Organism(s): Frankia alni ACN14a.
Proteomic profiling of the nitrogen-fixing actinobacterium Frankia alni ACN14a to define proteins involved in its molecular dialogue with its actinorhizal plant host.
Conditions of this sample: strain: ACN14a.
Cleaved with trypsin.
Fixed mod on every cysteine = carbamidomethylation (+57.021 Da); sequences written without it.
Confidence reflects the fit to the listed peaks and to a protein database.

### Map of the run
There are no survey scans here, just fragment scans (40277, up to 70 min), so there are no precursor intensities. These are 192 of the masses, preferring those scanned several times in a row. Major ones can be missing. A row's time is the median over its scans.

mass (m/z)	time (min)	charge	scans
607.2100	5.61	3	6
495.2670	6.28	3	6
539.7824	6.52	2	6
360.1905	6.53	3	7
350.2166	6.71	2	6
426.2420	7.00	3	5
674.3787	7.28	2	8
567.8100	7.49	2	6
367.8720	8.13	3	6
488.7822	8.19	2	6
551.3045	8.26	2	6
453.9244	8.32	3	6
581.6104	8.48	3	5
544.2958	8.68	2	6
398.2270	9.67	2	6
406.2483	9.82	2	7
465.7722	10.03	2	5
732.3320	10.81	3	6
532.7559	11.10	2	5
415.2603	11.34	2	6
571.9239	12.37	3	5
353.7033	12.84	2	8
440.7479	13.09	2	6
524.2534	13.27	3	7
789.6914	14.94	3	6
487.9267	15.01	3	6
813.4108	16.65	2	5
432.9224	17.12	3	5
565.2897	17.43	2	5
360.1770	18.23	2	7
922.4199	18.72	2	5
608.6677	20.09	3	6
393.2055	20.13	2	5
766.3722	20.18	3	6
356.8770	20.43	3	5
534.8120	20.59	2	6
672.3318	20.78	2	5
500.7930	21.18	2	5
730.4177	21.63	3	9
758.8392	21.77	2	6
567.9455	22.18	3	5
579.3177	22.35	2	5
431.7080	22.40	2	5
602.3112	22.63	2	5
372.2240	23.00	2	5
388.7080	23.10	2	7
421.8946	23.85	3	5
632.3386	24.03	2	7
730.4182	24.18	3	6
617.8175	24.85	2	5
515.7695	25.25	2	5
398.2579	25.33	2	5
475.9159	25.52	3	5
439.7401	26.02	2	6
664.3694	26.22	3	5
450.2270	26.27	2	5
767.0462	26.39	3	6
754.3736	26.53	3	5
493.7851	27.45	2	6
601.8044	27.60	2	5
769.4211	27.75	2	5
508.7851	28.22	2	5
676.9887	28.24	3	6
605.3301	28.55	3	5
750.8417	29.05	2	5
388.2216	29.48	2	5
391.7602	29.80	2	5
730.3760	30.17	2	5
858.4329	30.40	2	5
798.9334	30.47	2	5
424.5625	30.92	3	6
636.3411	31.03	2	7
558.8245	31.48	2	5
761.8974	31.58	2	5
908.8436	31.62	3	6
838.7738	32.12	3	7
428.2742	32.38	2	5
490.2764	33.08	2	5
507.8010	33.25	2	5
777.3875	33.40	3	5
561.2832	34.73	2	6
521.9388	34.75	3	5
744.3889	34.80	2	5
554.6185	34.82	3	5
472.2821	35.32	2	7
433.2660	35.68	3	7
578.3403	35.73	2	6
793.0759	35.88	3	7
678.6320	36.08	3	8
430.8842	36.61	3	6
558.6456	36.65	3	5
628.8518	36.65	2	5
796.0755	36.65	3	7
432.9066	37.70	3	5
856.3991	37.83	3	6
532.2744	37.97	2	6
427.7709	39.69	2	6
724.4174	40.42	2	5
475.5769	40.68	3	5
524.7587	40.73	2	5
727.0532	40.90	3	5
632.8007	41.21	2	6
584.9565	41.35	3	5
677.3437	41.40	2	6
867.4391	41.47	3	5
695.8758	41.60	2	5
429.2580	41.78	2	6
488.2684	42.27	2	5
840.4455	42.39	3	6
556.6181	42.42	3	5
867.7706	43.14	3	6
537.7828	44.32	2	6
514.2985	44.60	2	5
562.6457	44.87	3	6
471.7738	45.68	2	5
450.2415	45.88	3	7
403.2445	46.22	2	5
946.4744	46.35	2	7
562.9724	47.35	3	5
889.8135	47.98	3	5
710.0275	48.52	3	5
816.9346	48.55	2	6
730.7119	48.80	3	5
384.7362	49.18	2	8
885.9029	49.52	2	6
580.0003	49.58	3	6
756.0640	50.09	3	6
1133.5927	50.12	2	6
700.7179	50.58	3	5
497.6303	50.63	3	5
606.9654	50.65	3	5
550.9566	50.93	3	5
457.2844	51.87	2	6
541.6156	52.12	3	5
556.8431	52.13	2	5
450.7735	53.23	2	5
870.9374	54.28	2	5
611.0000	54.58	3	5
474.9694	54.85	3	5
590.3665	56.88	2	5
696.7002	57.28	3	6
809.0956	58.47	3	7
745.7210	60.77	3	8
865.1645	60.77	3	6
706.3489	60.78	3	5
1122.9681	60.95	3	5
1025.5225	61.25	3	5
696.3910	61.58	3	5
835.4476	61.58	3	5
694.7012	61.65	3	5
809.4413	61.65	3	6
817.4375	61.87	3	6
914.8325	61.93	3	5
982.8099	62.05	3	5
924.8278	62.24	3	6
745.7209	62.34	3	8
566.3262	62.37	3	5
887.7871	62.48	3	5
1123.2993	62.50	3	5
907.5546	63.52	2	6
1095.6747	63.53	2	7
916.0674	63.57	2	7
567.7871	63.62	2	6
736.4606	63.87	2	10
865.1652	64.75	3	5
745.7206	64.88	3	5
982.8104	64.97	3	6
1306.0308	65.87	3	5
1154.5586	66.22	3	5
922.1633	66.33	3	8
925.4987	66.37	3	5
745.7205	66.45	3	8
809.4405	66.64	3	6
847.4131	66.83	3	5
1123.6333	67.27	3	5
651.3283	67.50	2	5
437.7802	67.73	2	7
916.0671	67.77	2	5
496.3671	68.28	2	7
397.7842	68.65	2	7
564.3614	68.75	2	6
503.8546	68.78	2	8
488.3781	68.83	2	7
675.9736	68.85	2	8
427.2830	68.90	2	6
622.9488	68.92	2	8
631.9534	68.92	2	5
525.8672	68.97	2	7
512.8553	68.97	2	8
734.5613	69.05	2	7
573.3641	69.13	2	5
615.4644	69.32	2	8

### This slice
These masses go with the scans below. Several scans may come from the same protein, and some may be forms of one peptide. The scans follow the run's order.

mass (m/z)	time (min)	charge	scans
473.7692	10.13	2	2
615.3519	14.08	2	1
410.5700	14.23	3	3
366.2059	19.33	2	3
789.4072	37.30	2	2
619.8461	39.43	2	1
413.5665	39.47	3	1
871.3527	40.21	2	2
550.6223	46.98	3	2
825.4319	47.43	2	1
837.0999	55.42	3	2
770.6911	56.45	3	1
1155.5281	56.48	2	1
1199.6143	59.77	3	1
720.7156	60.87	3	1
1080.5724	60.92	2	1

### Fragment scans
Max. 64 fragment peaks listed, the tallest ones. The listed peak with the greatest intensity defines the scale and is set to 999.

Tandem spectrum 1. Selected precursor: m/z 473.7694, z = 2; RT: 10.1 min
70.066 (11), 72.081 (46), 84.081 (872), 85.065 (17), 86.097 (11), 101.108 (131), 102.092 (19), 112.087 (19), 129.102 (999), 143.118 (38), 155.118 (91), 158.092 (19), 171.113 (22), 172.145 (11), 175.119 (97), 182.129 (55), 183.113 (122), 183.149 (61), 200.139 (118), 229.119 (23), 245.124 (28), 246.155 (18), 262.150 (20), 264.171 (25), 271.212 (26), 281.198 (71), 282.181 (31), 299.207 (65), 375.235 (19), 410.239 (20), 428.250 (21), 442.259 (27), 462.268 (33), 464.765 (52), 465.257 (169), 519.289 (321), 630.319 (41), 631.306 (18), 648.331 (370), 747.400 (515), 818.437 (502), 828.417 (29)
Candidates, best first:
1) KAVEGSLSR	very high, 99%
Source protein: Oxidoreductase (FRAAL0954, Q0RS45)
Peak annotations:
70.066 11 none
72.081 46 immonium V
84.081 872 immonium K-NH3
85.065 17 none
86.097 11 immonium L/I
101.108 131 a1
102.092 19 none
112.087 19 immonium R-NH3
129.102 999 none
143.118 38 AV-CO internal
155.118 91 none
158.092 19 y1-NH3
171.113 22 AV internal
172.145 11 a2
175.119 97 y1
182.129 55 b2-H2O
183.113 122 b2-NH3
183.149 61 none
200.139 118 b2
229.119 23 VE internal
245.124 28 y2-NH3
246.155 18 none
262.150 20 y2
264.171 25 none
271.212 26 a3
281.198 71 b3-H2O
282.181 31 b3-NH3
299.207 65 b3
375.235 19 y3
410.239 20 b4-H2O
428.250 21 b4
442.259 27 none
462.268 33 y4
464.765 52 parent-H2O(2+)
465.257 169 parent-NH3(2+)
519.289 321 y5
630.319 41 y6-H2O
631.306 18 y6-NH3
648.331 370 y6
747.400 515 y7
818.437 502 y8
828.417 29 none

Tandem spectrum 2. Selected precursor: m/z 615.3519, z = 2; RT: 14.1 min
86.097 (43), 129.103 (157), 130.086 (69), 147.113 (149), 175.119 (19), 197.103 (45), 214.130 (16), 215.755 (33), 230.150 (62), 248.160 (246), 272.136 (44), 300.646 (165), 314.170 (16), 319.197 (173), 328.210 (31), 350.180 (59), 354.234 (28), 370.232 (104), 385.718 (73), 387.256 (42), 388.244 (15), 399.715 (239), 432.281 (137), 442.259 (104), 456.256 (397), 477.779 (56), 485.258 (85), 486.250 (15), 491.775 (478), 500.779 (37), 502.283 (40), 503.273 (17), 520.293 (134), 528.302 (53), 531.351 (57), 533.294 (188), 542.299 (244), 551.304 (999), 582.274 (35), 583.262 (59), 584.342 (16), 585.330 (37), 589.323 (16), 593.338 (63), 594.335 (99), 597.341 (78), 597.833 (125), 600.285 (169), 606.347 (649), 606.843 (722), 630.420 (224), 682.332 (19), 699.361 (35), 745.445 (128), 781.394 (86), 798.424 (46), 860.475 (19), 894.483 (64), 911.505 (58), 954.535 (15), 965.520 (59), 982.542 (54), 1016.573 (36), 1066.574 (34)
Candidates, best first:
1) GRRDDVVLATK	very high, 99%
Source protein: Oxidoreductase (FRAAL0954, Q0RS45)
Peak annotations:
86.097 43 immonium L/I
129.103 157 y1-H2O
130.086 69 y1-NH3
147.113 149 y1
175.119 19 none
197.103 45 b2-NH3
214.130 16 b2
215.755 33 none
230.150 62 y2-H2O
248.160 246 y2
272.136 44 RD internal
300.646 165 b5(2+)
314.170 16 DVV internal
319.197 173 y3
328.210 31 none
350.180 59 b6(2+)
354.234 28 none
370.232 104 b3
385.718 73 none
387.256 42 none
388.244 15 none
399.715 239 b7(2+)
432.281 137 y4
442.259 104 none
456.256 397 b8(2+)
477.779 56 none
485.258 85 b4
486.250 15 none
491.775 478 b9(2+)
500.779 37 none
502.283 40 none
503.273 17 none
520.293 134 none
528.302 53 none
531.351 57 y5
533.294 188 b10-H2O(2+)
542.299 244 b10(2+)
551.304 999 none
582.274 35 b5-H2O
583.262 59 b5-NH3
584.342 16 none
585.330 37 none
589.323 16 none
593.338 63 none
594.335 99 none
597.341 78 none
597.833 125 none
600.285 169 b5
606.347 649 parent-H2O(2+)
606.843 722 parent-NH3(2+)
630.420 224 y6
682.332 19 b6-NH3
699.361 35 none
745.445 128 y7
781.394 86 b7-NH3
798.424 46 b7
860.475 19 y8
894.483 64 b8-NH3
911.505 58 b8
954.535 15 none
965.520 59 b9-NH3
982.542 54 b9
1016.573 36 y9
1066.574 34 b10-NH3

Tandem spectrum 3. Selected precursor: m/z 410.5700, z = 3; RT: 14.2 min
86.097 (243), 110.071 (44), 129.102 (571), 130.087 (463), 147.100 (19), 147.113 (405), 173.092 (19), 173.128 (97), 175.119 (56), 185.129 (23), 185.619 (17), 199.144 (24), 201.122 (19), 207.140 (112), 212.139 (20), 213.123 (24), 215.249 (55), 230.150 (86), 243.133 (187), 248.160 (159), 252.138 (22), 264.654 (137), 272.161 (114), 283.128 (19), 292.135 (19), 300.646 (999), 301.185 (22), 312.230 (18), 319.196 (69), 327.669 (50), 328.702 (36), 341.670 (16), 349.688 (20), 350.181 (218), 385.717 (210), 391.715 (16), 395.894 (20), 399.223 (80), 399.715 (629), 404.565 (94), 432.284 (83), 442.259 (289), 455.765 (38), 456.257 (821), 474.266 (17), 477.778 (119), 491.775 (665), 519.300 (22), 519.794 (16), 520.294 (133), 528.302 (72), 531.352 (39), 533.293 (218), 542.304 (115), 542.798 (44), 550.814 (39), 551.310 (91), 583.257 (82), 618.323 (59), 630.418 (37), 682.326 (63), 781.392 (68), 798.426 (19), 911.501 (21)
Same neutral mass as scan 2, in a different charge state and at about the same time. The peaks in common include scan 2's b9(2+), b10(2+), y1, y2, y3, y4, y5 and y6.
Candidates, best first:
1) GRRDDVVLATK	very high, 99%
Source protein: Oxidoreductase (FRAAL0954, Q0RS45)
Peak annotations:
86.097 243 immonium L/I
110.071 44 none
129.102 571 y1-H2O
130.087 463 y1-NH3
147.100 19 none
147.113 405 y1
173.092 19 AT internal
173.128 97 none
175.119 56 none
185.129 23 LA internal
185.619 17 b3(2+)
199.144 24 VV internal
201.122 19 none
207.140 112 none
212.139 20 none
213.123 24 none
215.249 55 none
230.150 86 y2-H2O
243.133 187 b4(2+)
248.160 159 y2
252.138 22 none
264.654 137 none
272.161 114 none
283.128 19 none
292.135 19 b5-NH3(2+)
300.646 999 b5(2+)
301.185 22 y3-H2O
312.230 18 VVL internal
319.196 69 y3
327.669 50 none
328.702 36 none
341.670 16 b6-NH3(2+)
349.688 20 none
350.181 218 b6(2+)
385.717 210 none
391.715 16 none
395.894 20 none
399.223 80 none
399.715 629 b7(2+)
404.565 94 parent-H2O(3+)
432.284 83 y4
442.259 289 none
455.765 38 none
456.257 821 b8(2+)
474.266 17 none
477.778 119 none
491.775 665 b9(2+)
519.300 22 none
519.794 16 none
520.294 133 none
528.302 72 none
531.352 39 y5
533.293 218 b10-H2O(2+)
542.304 115 b10(2+)
542.798 44 none
550.814 39 none
551.310 91 none
583.257 82 b5-NH3
618.323 59 none
630.418 37 y6
682.326 63 b6-NH3
781.392 68 b7-NH3
798.426 19 b7
911.501 21 b8

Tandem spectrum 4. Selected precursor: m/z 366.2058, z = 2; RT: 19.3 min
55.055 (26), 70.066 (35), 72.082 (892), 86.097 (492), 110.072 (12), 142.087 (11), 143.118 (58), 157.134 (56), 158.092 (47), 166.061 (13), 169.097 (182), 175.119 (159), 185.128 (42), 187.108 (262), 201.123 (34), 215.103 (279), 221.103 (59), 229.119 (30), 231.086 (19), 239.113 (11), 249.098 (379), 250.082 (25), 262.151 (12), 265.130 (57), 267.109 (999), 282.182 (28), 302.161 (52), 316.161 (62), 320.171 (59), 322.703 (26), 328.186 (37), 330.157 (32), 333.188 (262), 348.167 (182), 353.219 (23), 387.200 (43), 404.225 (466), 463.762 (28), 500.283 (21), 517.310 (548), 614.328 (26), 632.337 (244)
Candidates, best first:
1) VDLAGTR	very high, 99%
Source protein: Oxidoreductase (FRAAL0954, Q0RS45)
Peak annotations:
55.055 26 none
70.066 35 none
72.082 892 immonium V
86.097 492 immonium L/I
110.072 12 none
142.087 11 none
143.118 58 none
157.134 56 LA-CO internal
158.092 47 y1-NH3
166.061 13 none
169.097 182 none
175.119 159 y1
185.128 42 LA internal
187.108 262 a2
201.123 34 DL-CO internal
215.103 279 b2
221.103 59 none
229.119 30 DL internal
231.086 19 none
239.113 11 none
249.098 379 none
250.082 25 none
262.151 12 none
265.130 57 none
267.109 999 none
282.182 28 none
302.161 52 none
316.161 62 y3-NH3
320.171 59 none
322.703 26 none
328.186 37 b3
330.157 32 none
333.188 262 y3
348.167 182 none
353.219 23 none
387.200 43 y4-NH3
404.225 466 y4
463.762 28 none
500.283 21 y5-NH3
517.310 548 y5
614.328 26 y6-H2O
632.337 244 y6

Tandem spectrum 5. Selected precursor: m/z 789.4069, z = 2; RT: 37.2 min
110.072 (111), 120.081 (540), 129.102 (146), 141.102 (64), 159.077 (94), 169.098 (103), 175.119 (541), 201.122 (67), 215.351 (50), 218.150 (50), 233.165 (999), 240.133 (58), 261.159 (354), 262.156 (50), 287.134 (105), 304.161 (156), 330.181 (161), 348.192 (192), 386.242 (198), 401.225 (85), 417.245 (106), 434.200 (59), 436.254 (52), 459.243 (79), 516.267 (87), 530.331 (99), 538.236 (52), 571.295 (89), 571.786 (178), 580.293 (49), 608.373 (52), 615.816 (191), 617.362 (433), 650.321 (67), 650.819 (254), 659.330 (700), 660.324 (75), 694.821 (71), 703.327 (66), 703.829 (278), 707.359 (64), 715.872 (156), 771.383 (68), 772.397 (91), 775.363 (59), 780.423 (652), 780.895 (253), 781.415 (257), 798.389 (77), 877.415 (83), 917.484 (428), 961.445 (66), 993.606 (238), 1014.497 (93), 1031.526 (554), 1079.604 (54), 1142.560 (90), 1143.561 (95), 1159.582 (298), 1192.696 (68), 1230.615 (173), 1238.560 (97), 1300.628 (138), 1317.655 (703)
Candidates, best first:
1) FISAQNHYSLLER	very high, 99%
Source protein: Oxidoreductase (FRAAL0954, Q0RS45)
Peak annotations:
110.072 111 immonium H
120.081 540 immonium F
129.102 146 none
141.102 64 none
159.077 94 SA internal
169.098 103 none
175.119 541 y1
201.122 67 IS internal
215.351 50 none
218.150 50 none
233.165 999 a2
240.133 58 none
261.159 354 b2
262.156 50 none
287.134 105 y2-NH3
304.161 156 y2
330.181 161 b3-H2O
348.192 192 b3
386.242 198 none
401.225 85 none
417.245 106 y3
434.200 59 none
436.254 52 none
459.243 79 y7(2+)
516.267 87 y8(2+)
530.331 99 y4
538.236 52 none
571.295 89 y9-H2O(2+)
571.786 178 y9-NH3(2+)
580.293 49 y9(2+)
608.373 52 none
615.816 191 y10(2+)
617.362 433 y5
650.321 67 y11-H2O(2+)
650.819 254 y11-NH3(2+)
659.330 700 y11(2+)
660.324 75 none
694.821 71 none
703.327 66 none
703.829 278 none
707.359 64 y12-NH3(2+)
715.872 156 y12(2+)
771.383 68 none
772.397 91 none
775.363 59 none
780.423 652 y6
780.895 253 parent-NH3(2+)
781.415 257 none
798.389 77 b7
877.415 83 none
917.484 428 y7
961.445 66 b8
993.606 238 none
1014.497 93 y8-NH3
1031.526 554 y8
1079.604 54 none
1142.560 90 y9-NH3
1143.561 95 b10-H2O
1159.582 298 y9
1192.696 68 none
1230.615 173 y10
1238.560 97 none
1300.628 138 y11-NH3
1317.655 703 y11

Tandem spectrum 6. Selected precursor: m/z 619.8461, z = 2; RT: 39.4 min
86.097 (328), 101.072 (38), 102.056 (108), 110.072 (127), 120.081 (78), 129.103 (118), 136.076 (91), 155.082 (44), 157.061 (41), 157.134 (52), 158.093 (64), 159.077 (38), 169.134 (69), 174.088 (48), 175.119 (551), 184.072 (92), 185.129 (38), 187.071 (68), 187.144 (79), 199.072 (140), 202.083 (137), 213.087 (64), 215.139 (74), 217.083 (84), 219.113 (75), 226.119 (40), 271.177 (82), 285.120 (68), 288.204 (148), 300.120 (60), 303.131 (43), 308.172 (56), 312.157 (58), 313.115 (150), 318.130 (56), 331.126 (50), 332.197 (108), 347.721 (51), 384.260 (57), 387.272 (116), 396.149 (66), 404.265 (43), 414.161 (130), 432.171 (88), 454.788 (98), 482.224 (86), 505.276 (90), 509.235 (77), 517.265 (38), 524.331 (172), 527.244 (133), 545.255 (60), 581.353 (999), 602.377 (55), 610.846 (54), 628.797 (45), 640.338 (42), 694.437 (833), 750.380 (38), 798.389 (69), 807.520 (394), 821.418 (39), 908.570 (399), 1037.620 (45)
Candidates, best first:
1) GGSETLLGHVLR	very high, 99%
Source protein: Oxidoreductase (FRAAL0954, Q0RS45)
Peak annotations:
86.097 328 immonium L/I
101.072 38 none
102.056 108 immonium E
110.072 127 immonium H
120.081 78 none
129.103 118 none
136.076 91 none
155.082 44 none
157.061 41 none
157.134 52 none
158.093 64 y1-NH3
159.077 38 none
169.134 69 none
174.088 48 a3
175.119 551 y1
184.072 92 b3-H2O
185.129 38 none
187.071 68 none
187.144 79 TL-CO internal
199.072 140 SE-H2O internal
202.083 137 b3
213.087 64 none
215.139 74 TL internal
217.083 84 SE internal
219.113 75 none
226.119 40 none
271.177 82 y2-NH3
285.120 68 none
288.204 148 y2
300.120 60 SET-H2O internal
303.131 43 a4
308.172 56 LGH internal
312.157 58 none
313.115 150 b4-H2O
318.130 56 SET internal
331.126 50 b4
332.197 108 none
347.721 51 y6(2+)
384.260 57 none
387.272 116 y3
396.149 66 none
404.265 43 y7(2+)
414.161 130 b5-H2O
432.171 88 b5
454.788 98 y8(2+)
482.224 86 none
505.276 90 none
509.235 77 none
517.265 38 a6
524.331 172 y4
527.244 133 b6-H2O
545.255 60 b6
581.353 999 y5
602.377 55 none
610.846 54 parent-H2O(2+)
628.797 45 none
640.338 42 b7-H2O
694.437 833 y6
750.380 38 none
798.389 69 none
807.520 394 y7
821.418 39 none
908.570 399 y8
1037.620 45 y9

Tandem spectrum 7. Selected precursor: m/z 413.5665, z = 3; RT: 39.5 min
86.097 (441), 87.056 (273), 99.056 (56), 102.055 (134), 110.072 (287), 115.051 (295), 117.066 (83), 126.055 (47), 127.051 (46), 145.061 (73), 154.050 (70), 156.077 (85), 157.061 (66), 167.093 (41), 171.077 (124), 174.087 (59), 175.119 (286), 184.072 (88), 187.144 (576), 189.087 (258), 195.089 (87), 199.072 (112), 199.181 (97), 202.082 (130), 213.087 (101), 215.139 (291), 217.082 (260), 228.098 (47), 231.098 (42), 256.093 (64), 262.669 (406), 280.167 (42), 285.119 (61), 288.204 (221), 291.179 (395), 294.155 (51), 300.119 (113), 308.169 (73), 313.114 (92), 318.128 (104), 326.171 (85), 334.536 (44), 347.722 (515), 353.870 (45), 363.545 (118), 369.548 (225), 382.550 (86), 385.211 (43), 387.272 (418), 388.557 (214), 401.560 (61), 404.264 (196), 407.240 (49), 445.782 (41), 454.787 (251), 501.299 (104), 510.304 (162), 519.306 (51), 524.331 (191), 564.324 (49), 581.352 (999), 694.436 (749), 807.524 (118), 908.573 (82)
Same neutral mass as scan 6, in a different charge state and at about the same time. Shared peaks include scan 6's y4, y5, y6, y6(2+), y7, y7(2+), y8 and y8(2+).
Candidates, best first:
1) GGSETLLGHVLR	very high, 99%
Source protein: Oxidoreductase (FRAAL0954, Q0RS45)
Peak annotations:
86.097 441 immonium L/I
87.056 273 a2
99.056 56 none
102.055 134 immonium E
110.072 287 immonium H
115.051 295 b2
117.066 83 GS-CO internal
126.055 47 none
127.051 46 GS-H2O internal
145.061 73 GS internal
154.050 70 none
156.077 85 none
157.061 66 none
167.093 41 GH-CO internal
171.077 124 none
174.087 59 a3
175.119 286 y1
184.072 88 b3-H2O
187.144 576 TL-CO internal
189.087 258 SE-CO internal
195.089 87 GH internal
199.072 112 SE-H2O internal
199.181 97 none
202.082 130 b3
213.087 101 ET-H2O internal
215.139 291 TL internal
217.082 260 SE internal
228.098 47 none
231.098 42 ET internal
256.093 64 none
262.669 406 y4(2+)
280.167 42 none
285.119 61 none
288.204 221 y2
291.179 395 y5(2+)
294.155 51 GHV internal
300.119 113 SET-H2O internal
308.169 73 none
313.114 92 b4-H2O
318.128 104 SET internal
326.171 85 none
334.536 44 none
347.722 515 y6(2+)
353.870 45 none
363.545 118 none
369.548 225 none
382.550 86 none
385.211 43 none
387.272 418 y3
388.557 214 none
401.560 61 none
404.264 196 y7(2+)
407.240 49 LGHV internal
445.782 41 y8-H2O(2+)
454.787 251 y8(2+)
501.299 104 none
510.304 162 y9-H2O(2+)
519.306 51 y9(2+)
524.331 191 y4
564.324 49 y5-NH3
581.352 999 y5
694.436 749 y6
807.524 118 y7
908.573 82 y8

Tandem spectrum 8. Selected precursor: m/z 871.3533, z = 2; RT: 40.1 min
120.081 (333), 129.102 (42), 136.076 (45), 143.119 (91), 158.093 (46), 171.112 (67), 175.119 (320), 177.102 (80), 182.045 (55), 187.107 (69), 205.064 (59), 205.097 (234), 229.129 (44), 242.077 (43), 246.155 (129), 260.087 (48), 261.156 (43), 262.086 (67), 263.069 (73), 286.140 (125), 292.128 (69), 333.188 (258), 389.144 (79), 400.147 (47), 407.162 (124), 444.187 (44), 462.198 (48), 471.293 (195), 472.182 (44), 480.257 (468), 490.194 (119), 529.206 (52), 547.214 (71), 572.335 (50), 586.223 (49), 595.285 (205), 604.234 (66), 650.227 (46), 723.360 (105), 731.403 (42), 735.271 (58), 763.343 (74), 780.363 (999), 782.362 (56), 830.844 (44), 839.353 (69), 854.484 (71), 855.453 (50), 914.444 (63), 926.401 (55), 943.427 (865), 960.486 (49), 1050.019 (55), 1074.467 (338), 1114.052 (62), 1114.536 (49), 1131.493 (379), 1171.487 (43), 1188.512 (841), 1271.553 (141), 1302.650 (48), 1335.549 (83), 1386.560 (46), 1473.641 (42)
Candidates, best first:
1) FGSDM(ox)GGMYGQDFSAR	very high, 99%
Source protein: Oxidoreductase (FRAAL0954, Q0RS45)
Peak annotations:
120.081 333 immonium F
129.102 42 none
136.076 45 immonium Y
143.119 91 none
158.093 46 y1-NH3
171.112 67 none
175.119 320 y1
177.102 80 a2
182.045 55 none
187.107 69 none
205.064 59 M(ox)G internal
205.097 234 b2
229.129 44 y2-NH3
242.077 43 GSD-H2O internal
246.155 129 y2
260.087 48 GSD internal
261.156 43 none
262.086 67 M(ox)GG internal
263.069 73 DM(ox) internal
286.140 125 none
292.128 69 b3
333.188 258 y3
389.144 79 b4-H2O
400.147 47 none
407.162 124 none
444.187 44 none
462.198 48 none
471.293 195 none
472.182 44 none
480.257 468 y4
490.194 119 b5-CH4SO
529.206 52 none
547.214 71 b6-CH4SO
572.335 50 none
586.223 49 none
595.285 205 y5
604.234 66 b7-CH4SO
650.227 46 b7-H2O
723.360 105 none
731.403 42 none
735.271 58 none
763.343 74 y7-NH3
780.363 999 y7
782.362 56 none
830.844 44 none
839.353 69 parent-CH4SO(2+)
854.484 71 none
855.453 50 none
914.444 63 none
926.401 55 y8-NH3
943.427 865 y8
960.486 49 none
1050.019 55 none
1074.467 338 y9
1114.052 62 none
1114.536 49 none
1131.493 379 y10
1171.487 43 y11-NH3
1188.512 841 y11
1271.553 141 y12-CH4SO
1302.650 48 none
1335.549 83 y12
1386.560 46 none
1473.641 42 none

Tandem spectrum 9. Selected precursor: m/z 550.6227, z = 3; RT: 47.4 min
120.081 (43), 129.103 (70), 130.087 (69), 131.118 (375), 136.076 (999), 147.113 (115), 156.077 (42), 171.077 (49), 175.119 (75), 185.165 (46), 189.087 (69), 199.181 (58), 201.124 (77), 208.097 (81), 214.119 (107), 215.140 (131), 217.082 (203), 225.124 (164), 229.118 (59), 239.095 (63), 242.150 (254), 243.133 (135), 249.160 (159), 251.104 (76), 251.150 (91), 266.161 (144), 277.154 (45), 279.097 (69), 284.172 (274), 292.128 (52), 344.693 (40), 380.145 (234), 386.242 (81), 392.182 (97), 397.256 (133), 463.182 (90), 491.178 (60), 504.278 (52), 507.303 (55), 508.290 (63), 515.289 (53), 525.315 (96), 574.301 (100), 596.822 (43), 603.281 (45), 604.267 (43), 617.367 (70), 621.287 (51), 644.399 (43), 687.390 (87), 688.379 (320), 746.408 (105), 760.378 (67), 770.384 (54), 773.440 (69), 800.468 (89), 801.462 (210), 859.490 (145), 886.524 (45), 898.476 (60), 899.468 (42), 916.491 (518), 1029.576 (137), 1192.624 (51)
Candidates, best first:
1) LQTDYIDLYQLHK	very high, 99%
Source protein: Oxidoreductase (FRAAL0954, Q0RS45)
Peak annotations:
120.081 43 none
129.103 70 y1-H2O
130.087 69 y1-NH3
131.118 375 none
136.076 999 immonium Y
147.113 115 y1
156.077 42 none
171.077 49 none
175.119 75 none
185.165 46 none
189.087 69 TD-CO internal
199.181 58 none
201.124 77 ID-CO internal
208.097 81 none
214.119 107 none
215.140 131 none
217.082 203 TD internal
225.124 164 b2-NH3
229.118 59 ID internal
239.095 63 none
242.150 254 b2
243.133 135 none
249.160 159 YI-CO internal
251.104 76 DY-CO internal
251.150 91 LH internal
266.161 144 y2-H2O
277.154 45 YI internal
279.097 69 DY internal
284.172 274 y2
292.128 52 YQ internal
344.693 40 y5(2+)
380.145 234 TDY internal
386.242 81 none
392.182 97 DYI internal
397.256 133 y3
463.182 90 none
491.178 60 none
504.278 52 none
507.303 55 y4-H2O
508.290 63 y4-NH3
515.289 53 y8(2+)
525.315 96 y4
574.301 100 none
596.822 43 y9(2+)
603.281 45 b5-H2O
604.267 43 b5-NH3
617.367 70 none
621.287 51 b5
644.399 43 none
687.390 87 none
688.379 320 y5
746.408 105 none
760.378 67 y12-NH3(2+)
770.384 54 none
773.440 69 none
800.468 89 none
801.462 210 y6
859.490 145 none
886.524 45 none
898.476 60 y7-H2O
899.468 42 y7-NH3
916.491 518 y7
1029.576 137 y8
1192.624 51 none

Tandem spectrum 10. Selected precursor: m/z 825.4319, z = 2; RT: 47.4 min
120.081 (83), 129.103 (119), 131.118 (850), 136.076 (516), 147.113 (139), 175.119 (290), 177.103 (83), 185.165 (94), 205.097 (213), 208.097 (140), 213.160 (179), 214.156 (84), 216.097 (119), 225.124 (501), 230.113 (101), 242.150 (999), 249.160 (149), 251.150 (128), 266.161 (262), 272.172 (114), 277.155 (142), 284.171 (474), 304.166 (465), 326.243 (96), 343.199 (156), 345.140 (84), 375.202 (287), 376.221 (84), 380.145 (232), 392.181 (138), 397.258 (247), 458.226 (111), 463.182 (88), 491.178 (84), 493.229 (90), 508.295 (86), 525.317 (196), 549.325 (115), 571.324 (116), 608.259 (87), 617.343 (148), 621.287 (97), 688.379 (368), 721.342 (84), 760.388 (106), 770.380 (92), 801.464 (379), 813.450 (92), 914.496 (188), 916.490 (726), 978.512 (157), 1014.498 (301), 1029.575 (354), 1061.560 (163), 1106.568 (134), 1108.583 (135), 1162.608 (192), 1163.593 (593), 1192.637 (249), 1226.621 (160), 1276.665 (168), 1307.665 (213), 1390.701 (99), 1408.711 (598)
The same neutral mass as scan 9, in a different charge state and at about the same time. Recurring here: that scan's y1, y2, y3, y4, y5, y6, y7 and y8.
Candidates, best first:
1) LQTDYIDLYQLHK	very high, 99%
Source protein: Oxidoreductase (FRAAL0954, Q0RS45)
Peak annotations:
120.081 83 none
129.103 119 y1-H2O
131.118 850 none
136.076 516 immonium Y
147.113 139 y1
175.119 290 none
177.103 83 none
185.165 94 none
205.097 213 none
208.097 140 none
213.160 179 none
214.156 84 a2
216.097 119 none
225.124 501 b2-NH3
230.113 101 QT internal
242.150 999 b2
249.160 149 YI-CO internal
251.150 128 LH internal
266.161 262 y2-H2O
272.172 114 none
277.155 142 YI internal
284.171 474 y2
304.166 465 none
326.243 96 none
343.199 156 b3
345.140 84 QTD internal
375.202 287 none
376.221 84 none
380.145 232 TDY internal
392.181 138 DYI internal
397.258 247 y3
458.226 111 b4
463.182 88 none
491.178 84 none
493.229 90 TDYI internal
508.295 86 none
525.317 196 y4
549.325 115 none
571.324 116 none
608.259 87 none
617.343 148 none
621.287 97 b5
688.379 368 y5
721.342 84 none
760.388 106 none
770.380 92 none
801.464 379 y6
813.450 92 none
914.496 188 none
916.490 726 y7
978.512 157 none
1014.498 301 none
1029.575 354 y8
1061.560 163 none
1106.568 134 none
1108.583 135 none
1162.608 192 none
1163.593 593 none
1192.637 249 y9
1226.621 160 none
1276.665 168 none
1307.665 213 y10
1390.701 99 y11-H2O
1408.711 598 y11
Probable second peptide in the scan: GFVAIGGASDQVTTSLK (2+, m/z 825.94): b2 (205.097), b3 (304.166), b4 (375.202), y5 (549.325), y9 (978.512), y11 (1106.568), y12 (1163.593)

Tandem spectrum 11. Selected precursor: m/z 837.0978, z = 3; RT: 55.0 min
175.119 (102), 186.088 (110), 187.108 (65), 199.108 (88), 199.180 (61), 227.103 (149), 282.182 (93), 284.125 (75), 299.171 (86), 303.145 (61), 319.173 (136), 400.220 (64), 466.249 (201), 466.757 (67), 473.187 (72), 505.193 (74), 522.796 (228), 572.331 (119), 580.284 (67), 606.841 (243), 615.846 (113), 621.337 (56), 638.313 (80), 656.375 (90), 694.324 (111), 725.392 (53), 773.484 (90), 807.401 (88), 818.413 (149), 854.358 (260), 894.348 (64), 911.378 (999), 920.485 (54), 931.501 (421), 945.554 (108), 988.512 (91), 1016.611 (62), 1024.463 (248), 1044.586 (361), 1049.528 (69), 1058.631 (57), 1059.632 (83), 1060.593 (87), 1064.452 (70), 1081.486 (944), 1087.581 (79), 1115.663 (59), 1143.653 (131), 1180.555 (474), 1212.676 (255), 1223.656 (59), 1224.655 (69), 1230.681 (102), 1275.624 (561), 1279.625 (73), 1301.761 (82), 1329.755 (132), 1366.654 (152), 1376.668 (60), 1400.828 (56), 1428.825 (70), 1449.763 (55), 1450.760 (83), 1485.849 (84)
Candidates, best first:
1) YRPLGSSGLLVSVVGLGCNNFGSR	high, 90%
Source protein: Oxidoreductase (FRAAL0954, Q0RS45)
Peak annotations:
175.119 102 y1
186.088 110 none
187.108 65 VS internal
199.108 88 none
199.180 61 none
227.103 149 none
282.182 93 none
284.125 75 none
299.171 86 none
303.145 61 b2-NH3
319.173 136 y3
400.220 64 none
466.249 201 none
466.757 67 none
473.187 72 none
505.193 74 none
522.796 228 b10(2+)
572.331 119 b11(2+)
580.284 67 y5
606.841 243 b12-H2O(2+)
615.846 113 b12(2+)
621.337 56 none
638.313 80 none
656.375 90 b13-H2O(2+)
694.324 111 y6
725.392 53 none
773.484 90 none
807.401 88 none
818.413 149 b8
854.358 260 y7
894.348 64 y8-NH3
911.378 999 y8
920.485 54 none
931.501 421 b9
945.554 108 none
988.512 91 none
1016.611 62 none
1024.463 248 y9
1044.586 361 b10
1049.528 69 none
1058.631 57 none
1059.632 83 none
1060.593 87 none
1064.452 70 y10-NH3
1081.486 944 y10
1087.581 79 none
1115.663 59 a11
1143.653 131 b11
1180.555 474 y11
1212.676 255 b12-H2O
1223.656 59 none
1224.655 69 none
1230.681 102 b12
1275.624 561 none
1279.625 73 y12
1301.761 82 a13
1329.755 132 b13
1366.654 152 y13
1376.668 60 none
1400.828 56 a14
1428.825 70 b14
1449.763 55 none
1450.760 83 none
1485.849 84 b15

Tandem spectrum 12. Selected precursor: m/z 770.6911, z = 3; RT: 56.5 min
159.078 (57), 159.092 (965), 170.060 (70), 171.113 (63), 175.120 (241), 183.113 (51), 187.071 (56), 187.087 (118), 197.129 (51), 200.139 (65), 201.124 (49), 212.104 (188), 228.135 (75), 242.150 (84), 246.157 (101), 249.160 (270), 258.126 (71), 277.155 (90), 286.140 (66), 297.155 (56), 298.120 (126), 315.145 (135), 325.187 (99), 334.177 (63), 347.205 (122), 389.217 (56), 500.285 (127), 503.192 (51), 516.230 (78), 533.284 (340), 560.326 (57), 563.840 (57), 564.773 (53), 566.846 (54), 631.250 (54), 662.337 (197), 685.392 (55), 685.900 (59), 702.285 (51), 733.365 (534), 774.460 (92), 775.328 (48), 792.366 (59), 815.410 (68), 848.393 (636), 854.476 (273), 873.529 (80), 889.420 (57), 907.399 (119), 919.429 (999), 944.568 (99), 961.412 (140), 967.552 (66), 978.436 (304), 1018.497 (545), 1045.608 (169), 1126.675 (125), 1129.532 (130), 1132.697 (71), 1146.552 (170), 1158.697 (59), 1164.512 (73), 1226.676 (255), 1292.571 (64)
Candidates, best first:
1) YIGACNLDAWQVADAEWTAR	very high, 99%
Source protein: Oxidoreductase (FRAAL0954, Q0RS45)
Peak annotations:
159.078 57 DA-CO internal
159.092 965 immonium W
170.060 70 none
171.113 63 IG internal
175.120 241 y1
183.113 51 none
187.071 56 DA internal
187.087 118 none
197.129 51 none
200.139 65 NL-CO internal
201.124 49 none
212.104 188 none
228.135 75 NL internal
242.150 84 IGA internal
246.157 101 y2
249.160 270 a2
258.126 71 AW internal
277.155 90 b2
286.140 66 VAD internal
297.155 56 none
298.120 126 none
315.145 135 WQ internal
325.187 99 none
334.177 63 b3
347.205 122 y3
389.217 56 none
500.285 127 none
503.192 51 CNLD internal
516.230 78 none
533.284 340 y4
560.326 57 none
563.840 57 none
564.773 53 y10-H2O(2+)
566.846 54 none
631.250 54 none
662.337 197 none
685.392 55 none
685.900 59 none
702.285 51 none
733.365 534 y6
774.460 92 none
775.328 48 none
792.366 59 b7
815.410 68 none
848.393 636 y7
854.476 273 none
873.529 80 none
889.420 57 none
907.399 119 b8
919.429 999 y8
944.568 99 none
961.412 140 b9-NH3
967.552 66 none
978.436 304 b9
1018.497 545 y9
1045.608 169 none
1126.675 125 none
1129.532 130 y10-NH3
1132.697 71 none
1146.552 170 y10
1158.697 59 none
1164.512 73 b10
1226.676 255 none
1292.571 64 b11

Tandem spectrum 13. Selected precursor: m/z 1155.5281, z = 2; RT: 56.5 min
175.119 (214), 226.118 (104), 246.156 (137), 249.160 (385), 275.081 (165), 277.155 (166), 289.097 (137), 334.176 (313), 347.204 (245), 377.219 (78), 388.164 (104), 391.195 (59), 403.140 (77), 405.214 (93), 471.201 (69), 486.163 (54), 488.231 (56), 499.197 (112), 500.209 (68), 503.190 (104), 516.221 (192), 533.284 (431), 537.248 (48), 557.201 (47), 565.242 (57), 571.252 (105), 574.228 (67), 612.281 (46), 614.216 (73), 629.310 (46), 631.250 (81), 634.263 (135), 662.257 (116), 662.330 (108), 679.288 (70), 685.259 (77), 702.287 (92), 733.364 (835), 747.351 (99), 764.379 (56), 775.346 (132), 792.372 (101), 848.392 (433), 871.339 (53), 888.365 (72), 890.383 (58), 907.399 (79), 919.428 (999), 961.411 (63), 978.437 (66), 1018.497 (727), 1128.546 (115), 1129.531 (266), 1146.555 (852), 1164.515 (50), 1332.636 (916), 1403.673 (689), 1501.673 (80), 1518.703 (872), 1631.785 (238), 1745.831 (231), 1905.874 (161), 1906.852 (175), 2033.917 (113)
Same neutral mass as scan 12, in a different charge state and at about the same time. Recurring here: scan 12's y2, y3, y4, y6, y7, y8, y9 and y10.
Candidates, best first:
1) YIGACNLDAWQVADAEWTAR	high, 90%
Source protein: Oxidoreductase (FRAAL0954, Q0RS45)
Peak annotations:
175.119 214 y1
226.118 104 none
246.156 137 y2
249.160 385 a2
275.081 165 CN internal
277.155 166 b2
289.097 137 GAC internal
334.176 313 b3
347.204 245 y3
377.219 78 a4
388.164 104 CNL internal
391.195 59 none
403.140 77 GACN internal
405.214 93 b4
471.201 69 none
486.163 54 none
488.231 56 none
499.197 112 none
500.209 68 none
503.190 104 CNLD internal
516.221 192 none
533.284 431 y4
537.248 48 a5
557.201 47 none
565.242 57 b5
571.252 105 none
574.228 67 none
612.281 46 none
614.216 73 none
629.310 46 none
631.250 81 none
634.263 135 none
662.257 116 b6-NH3
662.330 108 y5
679.288 70 b6
685.259 77 none
702.287 92 none
733.364 835 y6
747.351 99 none
764.379 56 a7
775.346 132 b7-NH3
792.372 101 b7
848.392 433 y7
871.339 53 none
888.365 72 none
890.383 58 none
907.399 79 b8
919.428 999 y8
961.411 63 b9-NH3
978.437 66 b9
1018.497 727 y9
1128.546 115 y10-H2O
1129.531 266 y10-NH3
1146.555 852 y10
1164.515 50 b10
1332.636 916 y11
1403.673 689 y12
1501.673 80 y13-NH3
1518.703 872 y13
1631.785 238 y14
1745.831 231 y15
1905.874 161 y16
1906.852 175 none
2033.917 113 y18

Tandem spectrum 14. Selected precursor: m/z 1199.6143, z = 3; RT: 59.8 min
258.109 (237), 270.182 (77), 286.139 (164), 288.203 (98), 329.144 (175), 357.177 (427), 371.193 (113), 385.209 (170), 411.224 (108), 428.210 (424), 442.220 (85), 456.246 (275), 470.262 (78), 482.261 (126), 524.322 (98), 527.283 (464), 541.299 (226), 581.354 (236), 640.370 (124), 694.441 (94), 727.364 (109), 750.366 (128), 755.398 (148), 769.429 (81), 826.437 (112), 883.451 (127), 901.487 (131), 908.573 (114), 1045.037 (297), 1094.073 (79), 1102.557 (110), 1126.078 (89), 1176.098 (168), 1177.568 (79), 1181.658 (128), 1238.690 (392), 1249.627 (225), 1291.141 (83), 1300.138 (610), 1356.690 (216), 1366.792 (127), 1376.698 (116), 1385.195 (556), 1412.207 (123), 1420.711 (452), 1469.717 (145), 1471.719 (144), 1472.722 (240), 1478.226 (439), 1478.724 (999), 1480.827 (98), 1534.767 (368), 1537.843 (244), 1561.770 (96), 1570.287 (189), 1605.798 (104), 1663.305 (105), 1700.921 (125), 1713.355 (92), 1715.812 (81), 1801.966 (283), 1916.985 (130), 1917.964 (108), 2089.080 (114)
Candidates, best first:
1) AVVDAALDAGITFFDTADTYGNKGGSETLLGHVLR selected as M+2	very high, 99%
Source protein: Oxidoreductase (FRAAL0954, Q0RS45)
Peak annotations:
258.109 237 DAA internal
270.182 77 b3
286.139 164 VDA internal
288.203 98 y2
329.144 175 none
357.177 427 VDAA internal
371.193 113 DAAL internal
385.209 170 b4
411.224 108 none
428.210 424 none
442.220 85 none
456.246 275 b5
470.262 78 none
482.261 126 none
524.322 98 y4
527.283 464 b6
541.299 226 none
581.354 236 y5
640.370 124 b7
694.441 94 y6
727.364 109 none
750.366 128 none
755.398 148 b8
769.429 81 y15(2+)
826.437 112 b9
883.451 127 b10
901.487 131 y17(2+)
908.573 114 y8
1045.037 297 y20(2+)
1094.073 79 none
1102.557 110 y21(2+)
1126.078 89 none
1176.098 168 y22(2+)
1177.568 79 none
1181.658 128 y11
1238.690 392 y12
1249.627 225 y23(2+)
1291.141 83 y24-H2O(2+)
1300.138 610 y24(2+)
1356.690 216 y25(2+)
1366.792 127 y13
1376.698 116 y26-NH3(2+)
1385.195 556 y26(2+)
1412.207 123 y27-NH3(2+)
1420.711 452 y27(2+)
1469.717 145 y28-NH3(2+)
1471.719 144 none
1472.722 240 none
1478.226 439 y28(2+)
1478.724 999 y28(2+)+i
1480.827 98 y14
1534.767 368 y29(2+)
1537.843 244 y15
1561.770 96 y30-NH3(2+)
1570.287 189 y30(2+)
1605.798 104 y31(2+)
1663.305 105 y32(2+)
1700.921 125 y16
1713.355 92 none
1715.812 81 none
1801.966 283 y17
1916.985 130 y18
1917.964 108 none
2089.080 114 y20

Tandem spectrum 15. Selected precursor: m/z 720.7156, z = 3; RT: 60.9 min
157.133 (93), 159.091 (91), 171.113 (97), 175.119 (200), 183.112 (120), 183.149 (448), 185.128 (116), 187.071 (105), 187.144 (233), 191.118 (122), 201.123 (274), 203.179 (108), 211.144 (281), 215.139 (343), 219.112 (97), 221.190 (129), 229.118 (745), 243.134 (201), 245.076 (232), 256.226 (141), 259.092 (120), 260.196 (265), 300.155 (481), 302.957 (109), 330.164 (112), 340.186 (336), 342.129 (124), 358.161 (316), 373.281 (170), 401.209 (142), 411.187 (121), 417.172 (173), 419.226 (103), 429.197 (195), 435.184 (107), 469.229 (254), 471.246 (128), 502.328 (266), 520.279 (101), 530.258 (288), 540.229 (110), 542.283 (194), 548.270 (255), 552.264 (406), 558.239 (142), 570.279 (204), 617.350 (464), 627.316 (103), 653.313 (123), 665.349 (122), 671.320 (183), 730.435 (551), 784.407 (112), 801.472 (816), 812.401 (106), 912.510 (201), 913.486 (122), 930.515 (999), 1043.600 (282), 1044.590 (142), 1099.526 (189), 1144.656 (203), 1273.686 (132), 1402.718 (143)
Candidates, best first:
1) LDAFTPIEETLEALDEILK	very high, 99%
Source protein: Oxidoreductase (FRAAL0954, Q0RS45)
Peak annotations:
157.133 93 AL-CO internal
159.091 91 none
171.113 97 none
175.119 200 none
183.112 120 none
183.149 448 PI-CO internal
185.128 116 AL internal
187.071 105 DA internal
187.144 233 y3(2+)
191.118 122 AF-CO internal
201.123 274 a2
203.179 108 none
211.144 281 PI internal
215.139 343 TL internal
219.112 97 AF internal
221.190 129 none
229.118 745 b2
243.134 201 IE internal
245.076 232 DE internal
256.226 141 none
259.092 120 EE internal
260.196 265 y2
300.155 481 b3
302.957 109 none
330.164 112 none
340.186 336 PIE internal
342.129 124 none
358.161 316 LDE internal
373.281 170 y3
401.209 142 none
411.187 121 none
417.172 173 none
419.226 103 none
429.197 195 EALD internal
435.184 107 DAFT internal
469.229 254 PIEE internal
471.246 128 LDEI internal
502.328 266 y4
520.279 101 a5
530.258 288 b5-H2O
540.229 110 none
542.283 194 none
548.270 255 b5
552.264 406 none
558.239 142 none
570.279 204 PIEET internal
617.350 464 y5
627.316 103 b6-H2O
653.313 123 none
665.349 122 none
671.320 183 none
730.435 551 y6
784.407 112 none
801.472 816 y7
812.401 106 none
912.510 201 y8-H2O
913.486 122 y8-NH3
930.515 999 y8
1043.600 282 y9
1044.590 142 none
1099.526 189 b10-H2O
1144.656 203 y10
1273.686 132 y11
1402.718 143 y12

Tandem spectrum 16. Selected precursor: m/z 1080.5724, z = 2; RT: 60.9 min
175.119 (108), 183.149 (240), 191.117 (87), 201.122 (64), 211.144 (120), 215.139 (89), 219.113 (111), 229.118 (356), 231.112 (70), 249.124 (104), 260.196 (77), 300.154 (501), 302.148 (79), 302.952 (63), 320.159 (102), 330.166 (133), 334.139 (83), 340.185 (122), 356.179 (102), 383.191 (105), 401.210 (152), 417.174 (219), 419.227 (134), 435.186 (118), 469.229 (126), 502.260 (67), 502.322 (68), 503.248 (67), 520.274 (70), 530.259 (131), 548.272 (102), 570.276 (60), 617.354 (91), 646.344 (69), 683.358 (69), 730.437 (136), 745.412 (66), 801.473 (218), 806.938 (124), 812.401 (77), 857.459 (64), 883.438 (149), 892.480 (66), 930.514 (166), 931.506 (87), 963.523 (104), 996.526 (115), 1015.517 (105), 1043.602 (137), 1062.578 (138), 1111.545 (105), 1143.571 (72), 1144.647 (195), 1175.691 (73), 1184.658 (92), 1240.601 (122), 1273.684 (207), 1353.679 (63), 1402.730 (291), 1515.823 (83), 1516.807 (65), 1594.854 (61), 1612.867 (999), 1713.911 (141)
Same neutral mass as scan 15, in a different charge state and at about the same time. Recurring here: scan 15's y5, y6, y7, y8, y9, y10, y11 and y12.
Candidates, best first:
1) LDAFTPIEETLEALDEILK	very high, 99%
Source protein: Oxidoreductase (FRAAL0954, Q0RS45)
Peak annotations:
175.119 108 none
183.149 240 PI-CO internal
191.117 87 AF-CO internal
201.122 64 a2
211.144 120 PI internal
215.139 89 TL internal
219.113 111 AF internal
229.118 356 b2
231.112 70 FT-H2O internal
249.124 104 FT internal
260.196 77 y2
300.154 501 b3
302.148 79 AFT-H2O internal
302.952 63 none
320.159 102 AFT internal
330.166 133 none
334.139 83 DAF internal
340.185 122 PIE internal
356.179 102 none
383.191 105 none
401.210 152 none
417.174 219 none
419.227 134 none
435.186 118 DAFT internal
469.229 126 PIEE internal
502.260 67 none
502.322 68 y4
503.248 67 none
520.274 70 a5
530.259 131 b5-H2O
548.272 102 b5
570.276 60 PIEET internal
617.354 91 y5
646.344 69 none
683.358 69 PIEETL internal
730.437 136 y6
745.412 66 none
801.473 218 y7
806.938 124 y14(2+)
812.401 77 none
857.459 64 y15(2+)
883.438 149 none
892.480 66 none
930.514 166 y8
931.506 87 none
963.523 104 none
996.526 115 none
1015.517 105 y18-NH3(2+)
1043.602 137 y9
1062.578 138 none
1111.545 105 none
1143.571 72 none
1144.647 195 y10
1175.691 73 none
1184.658 92 none
1240.601 122 none
1273.684 207 y11
1353.679 63 none
1402.730 291 y12
1515.823 83 y13
1516.807 65 none
1594.854 61 y14-H2O
1612.867 999 y14
1713.911 141 y15

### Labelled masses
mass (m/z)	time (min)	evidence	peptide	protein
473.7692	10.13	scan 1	KAVEGSLSR	Oxidoreductase (Q0RS45)
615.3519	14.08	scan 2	GRRDDVVLATK	Oxidoreductase (Q0RS45)
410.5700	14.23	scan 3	GRRDDVVLATK	Oxidoreductase (Q0RS45)
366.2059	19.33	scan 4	VDLAGTR	Oxidoreductase (Q0RS45)
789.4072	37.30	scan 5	FISAQNHYSLLER	Oxidoreductase (Q0RS45)
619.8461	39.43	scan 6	GGSETLLGHVLR	Oxidoreductase (Q0RS45)
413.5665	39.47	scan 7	GGSETLLGHVLR	Oxidoreductase (Q0RS45)
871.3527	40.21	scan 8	FGSDM(ox)GGMYGQDFSAR	Oxidoreductase (Q0RS45)
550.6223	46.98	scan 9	LQTDYIDLYQLHK	Oxidoreductase (Q0RS45)
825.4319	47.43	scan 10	LQTDYIDLYQLHK	Oxidoreductase (Q0RS45)
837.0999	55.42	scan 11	YRPLGSSGLLVSVVGLGCNNFGSR	Oxidoreductase (Q0RS45)
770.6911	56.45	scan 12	YIGACNLDAWQVADAEWTAR	Oxidoreductase (Q0RS45)
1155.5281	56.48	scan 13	YIGACNLDAWQVADAEWTAR	Oxidoreductase (Q0RS45)
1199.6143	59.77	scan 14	AVVDAALDAGITFFDTADTYGNKGGSETLLGHVLR selected as M+2	Oxidoreductase (Q0RS45)
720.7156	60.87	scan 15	LDAFTPIEETLEALDEILK	Oxidoreductase (Q0RS45)
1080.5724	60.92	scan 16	LDAFTPIEETLEALDEILK	Oxidoreductase (Q0RS45)

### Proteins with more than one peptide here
- Scans 1, 2, 3, 4, 5, 6, 7, 8, 9, 10, 11, 12, 13, 14, 15 and 16: 11 peptides of Oxidoreductase (FRAAL0954, Q0RS45). These scans cover residues 27-119, 127-167, 173-192 and 199-211 of its 342 residues.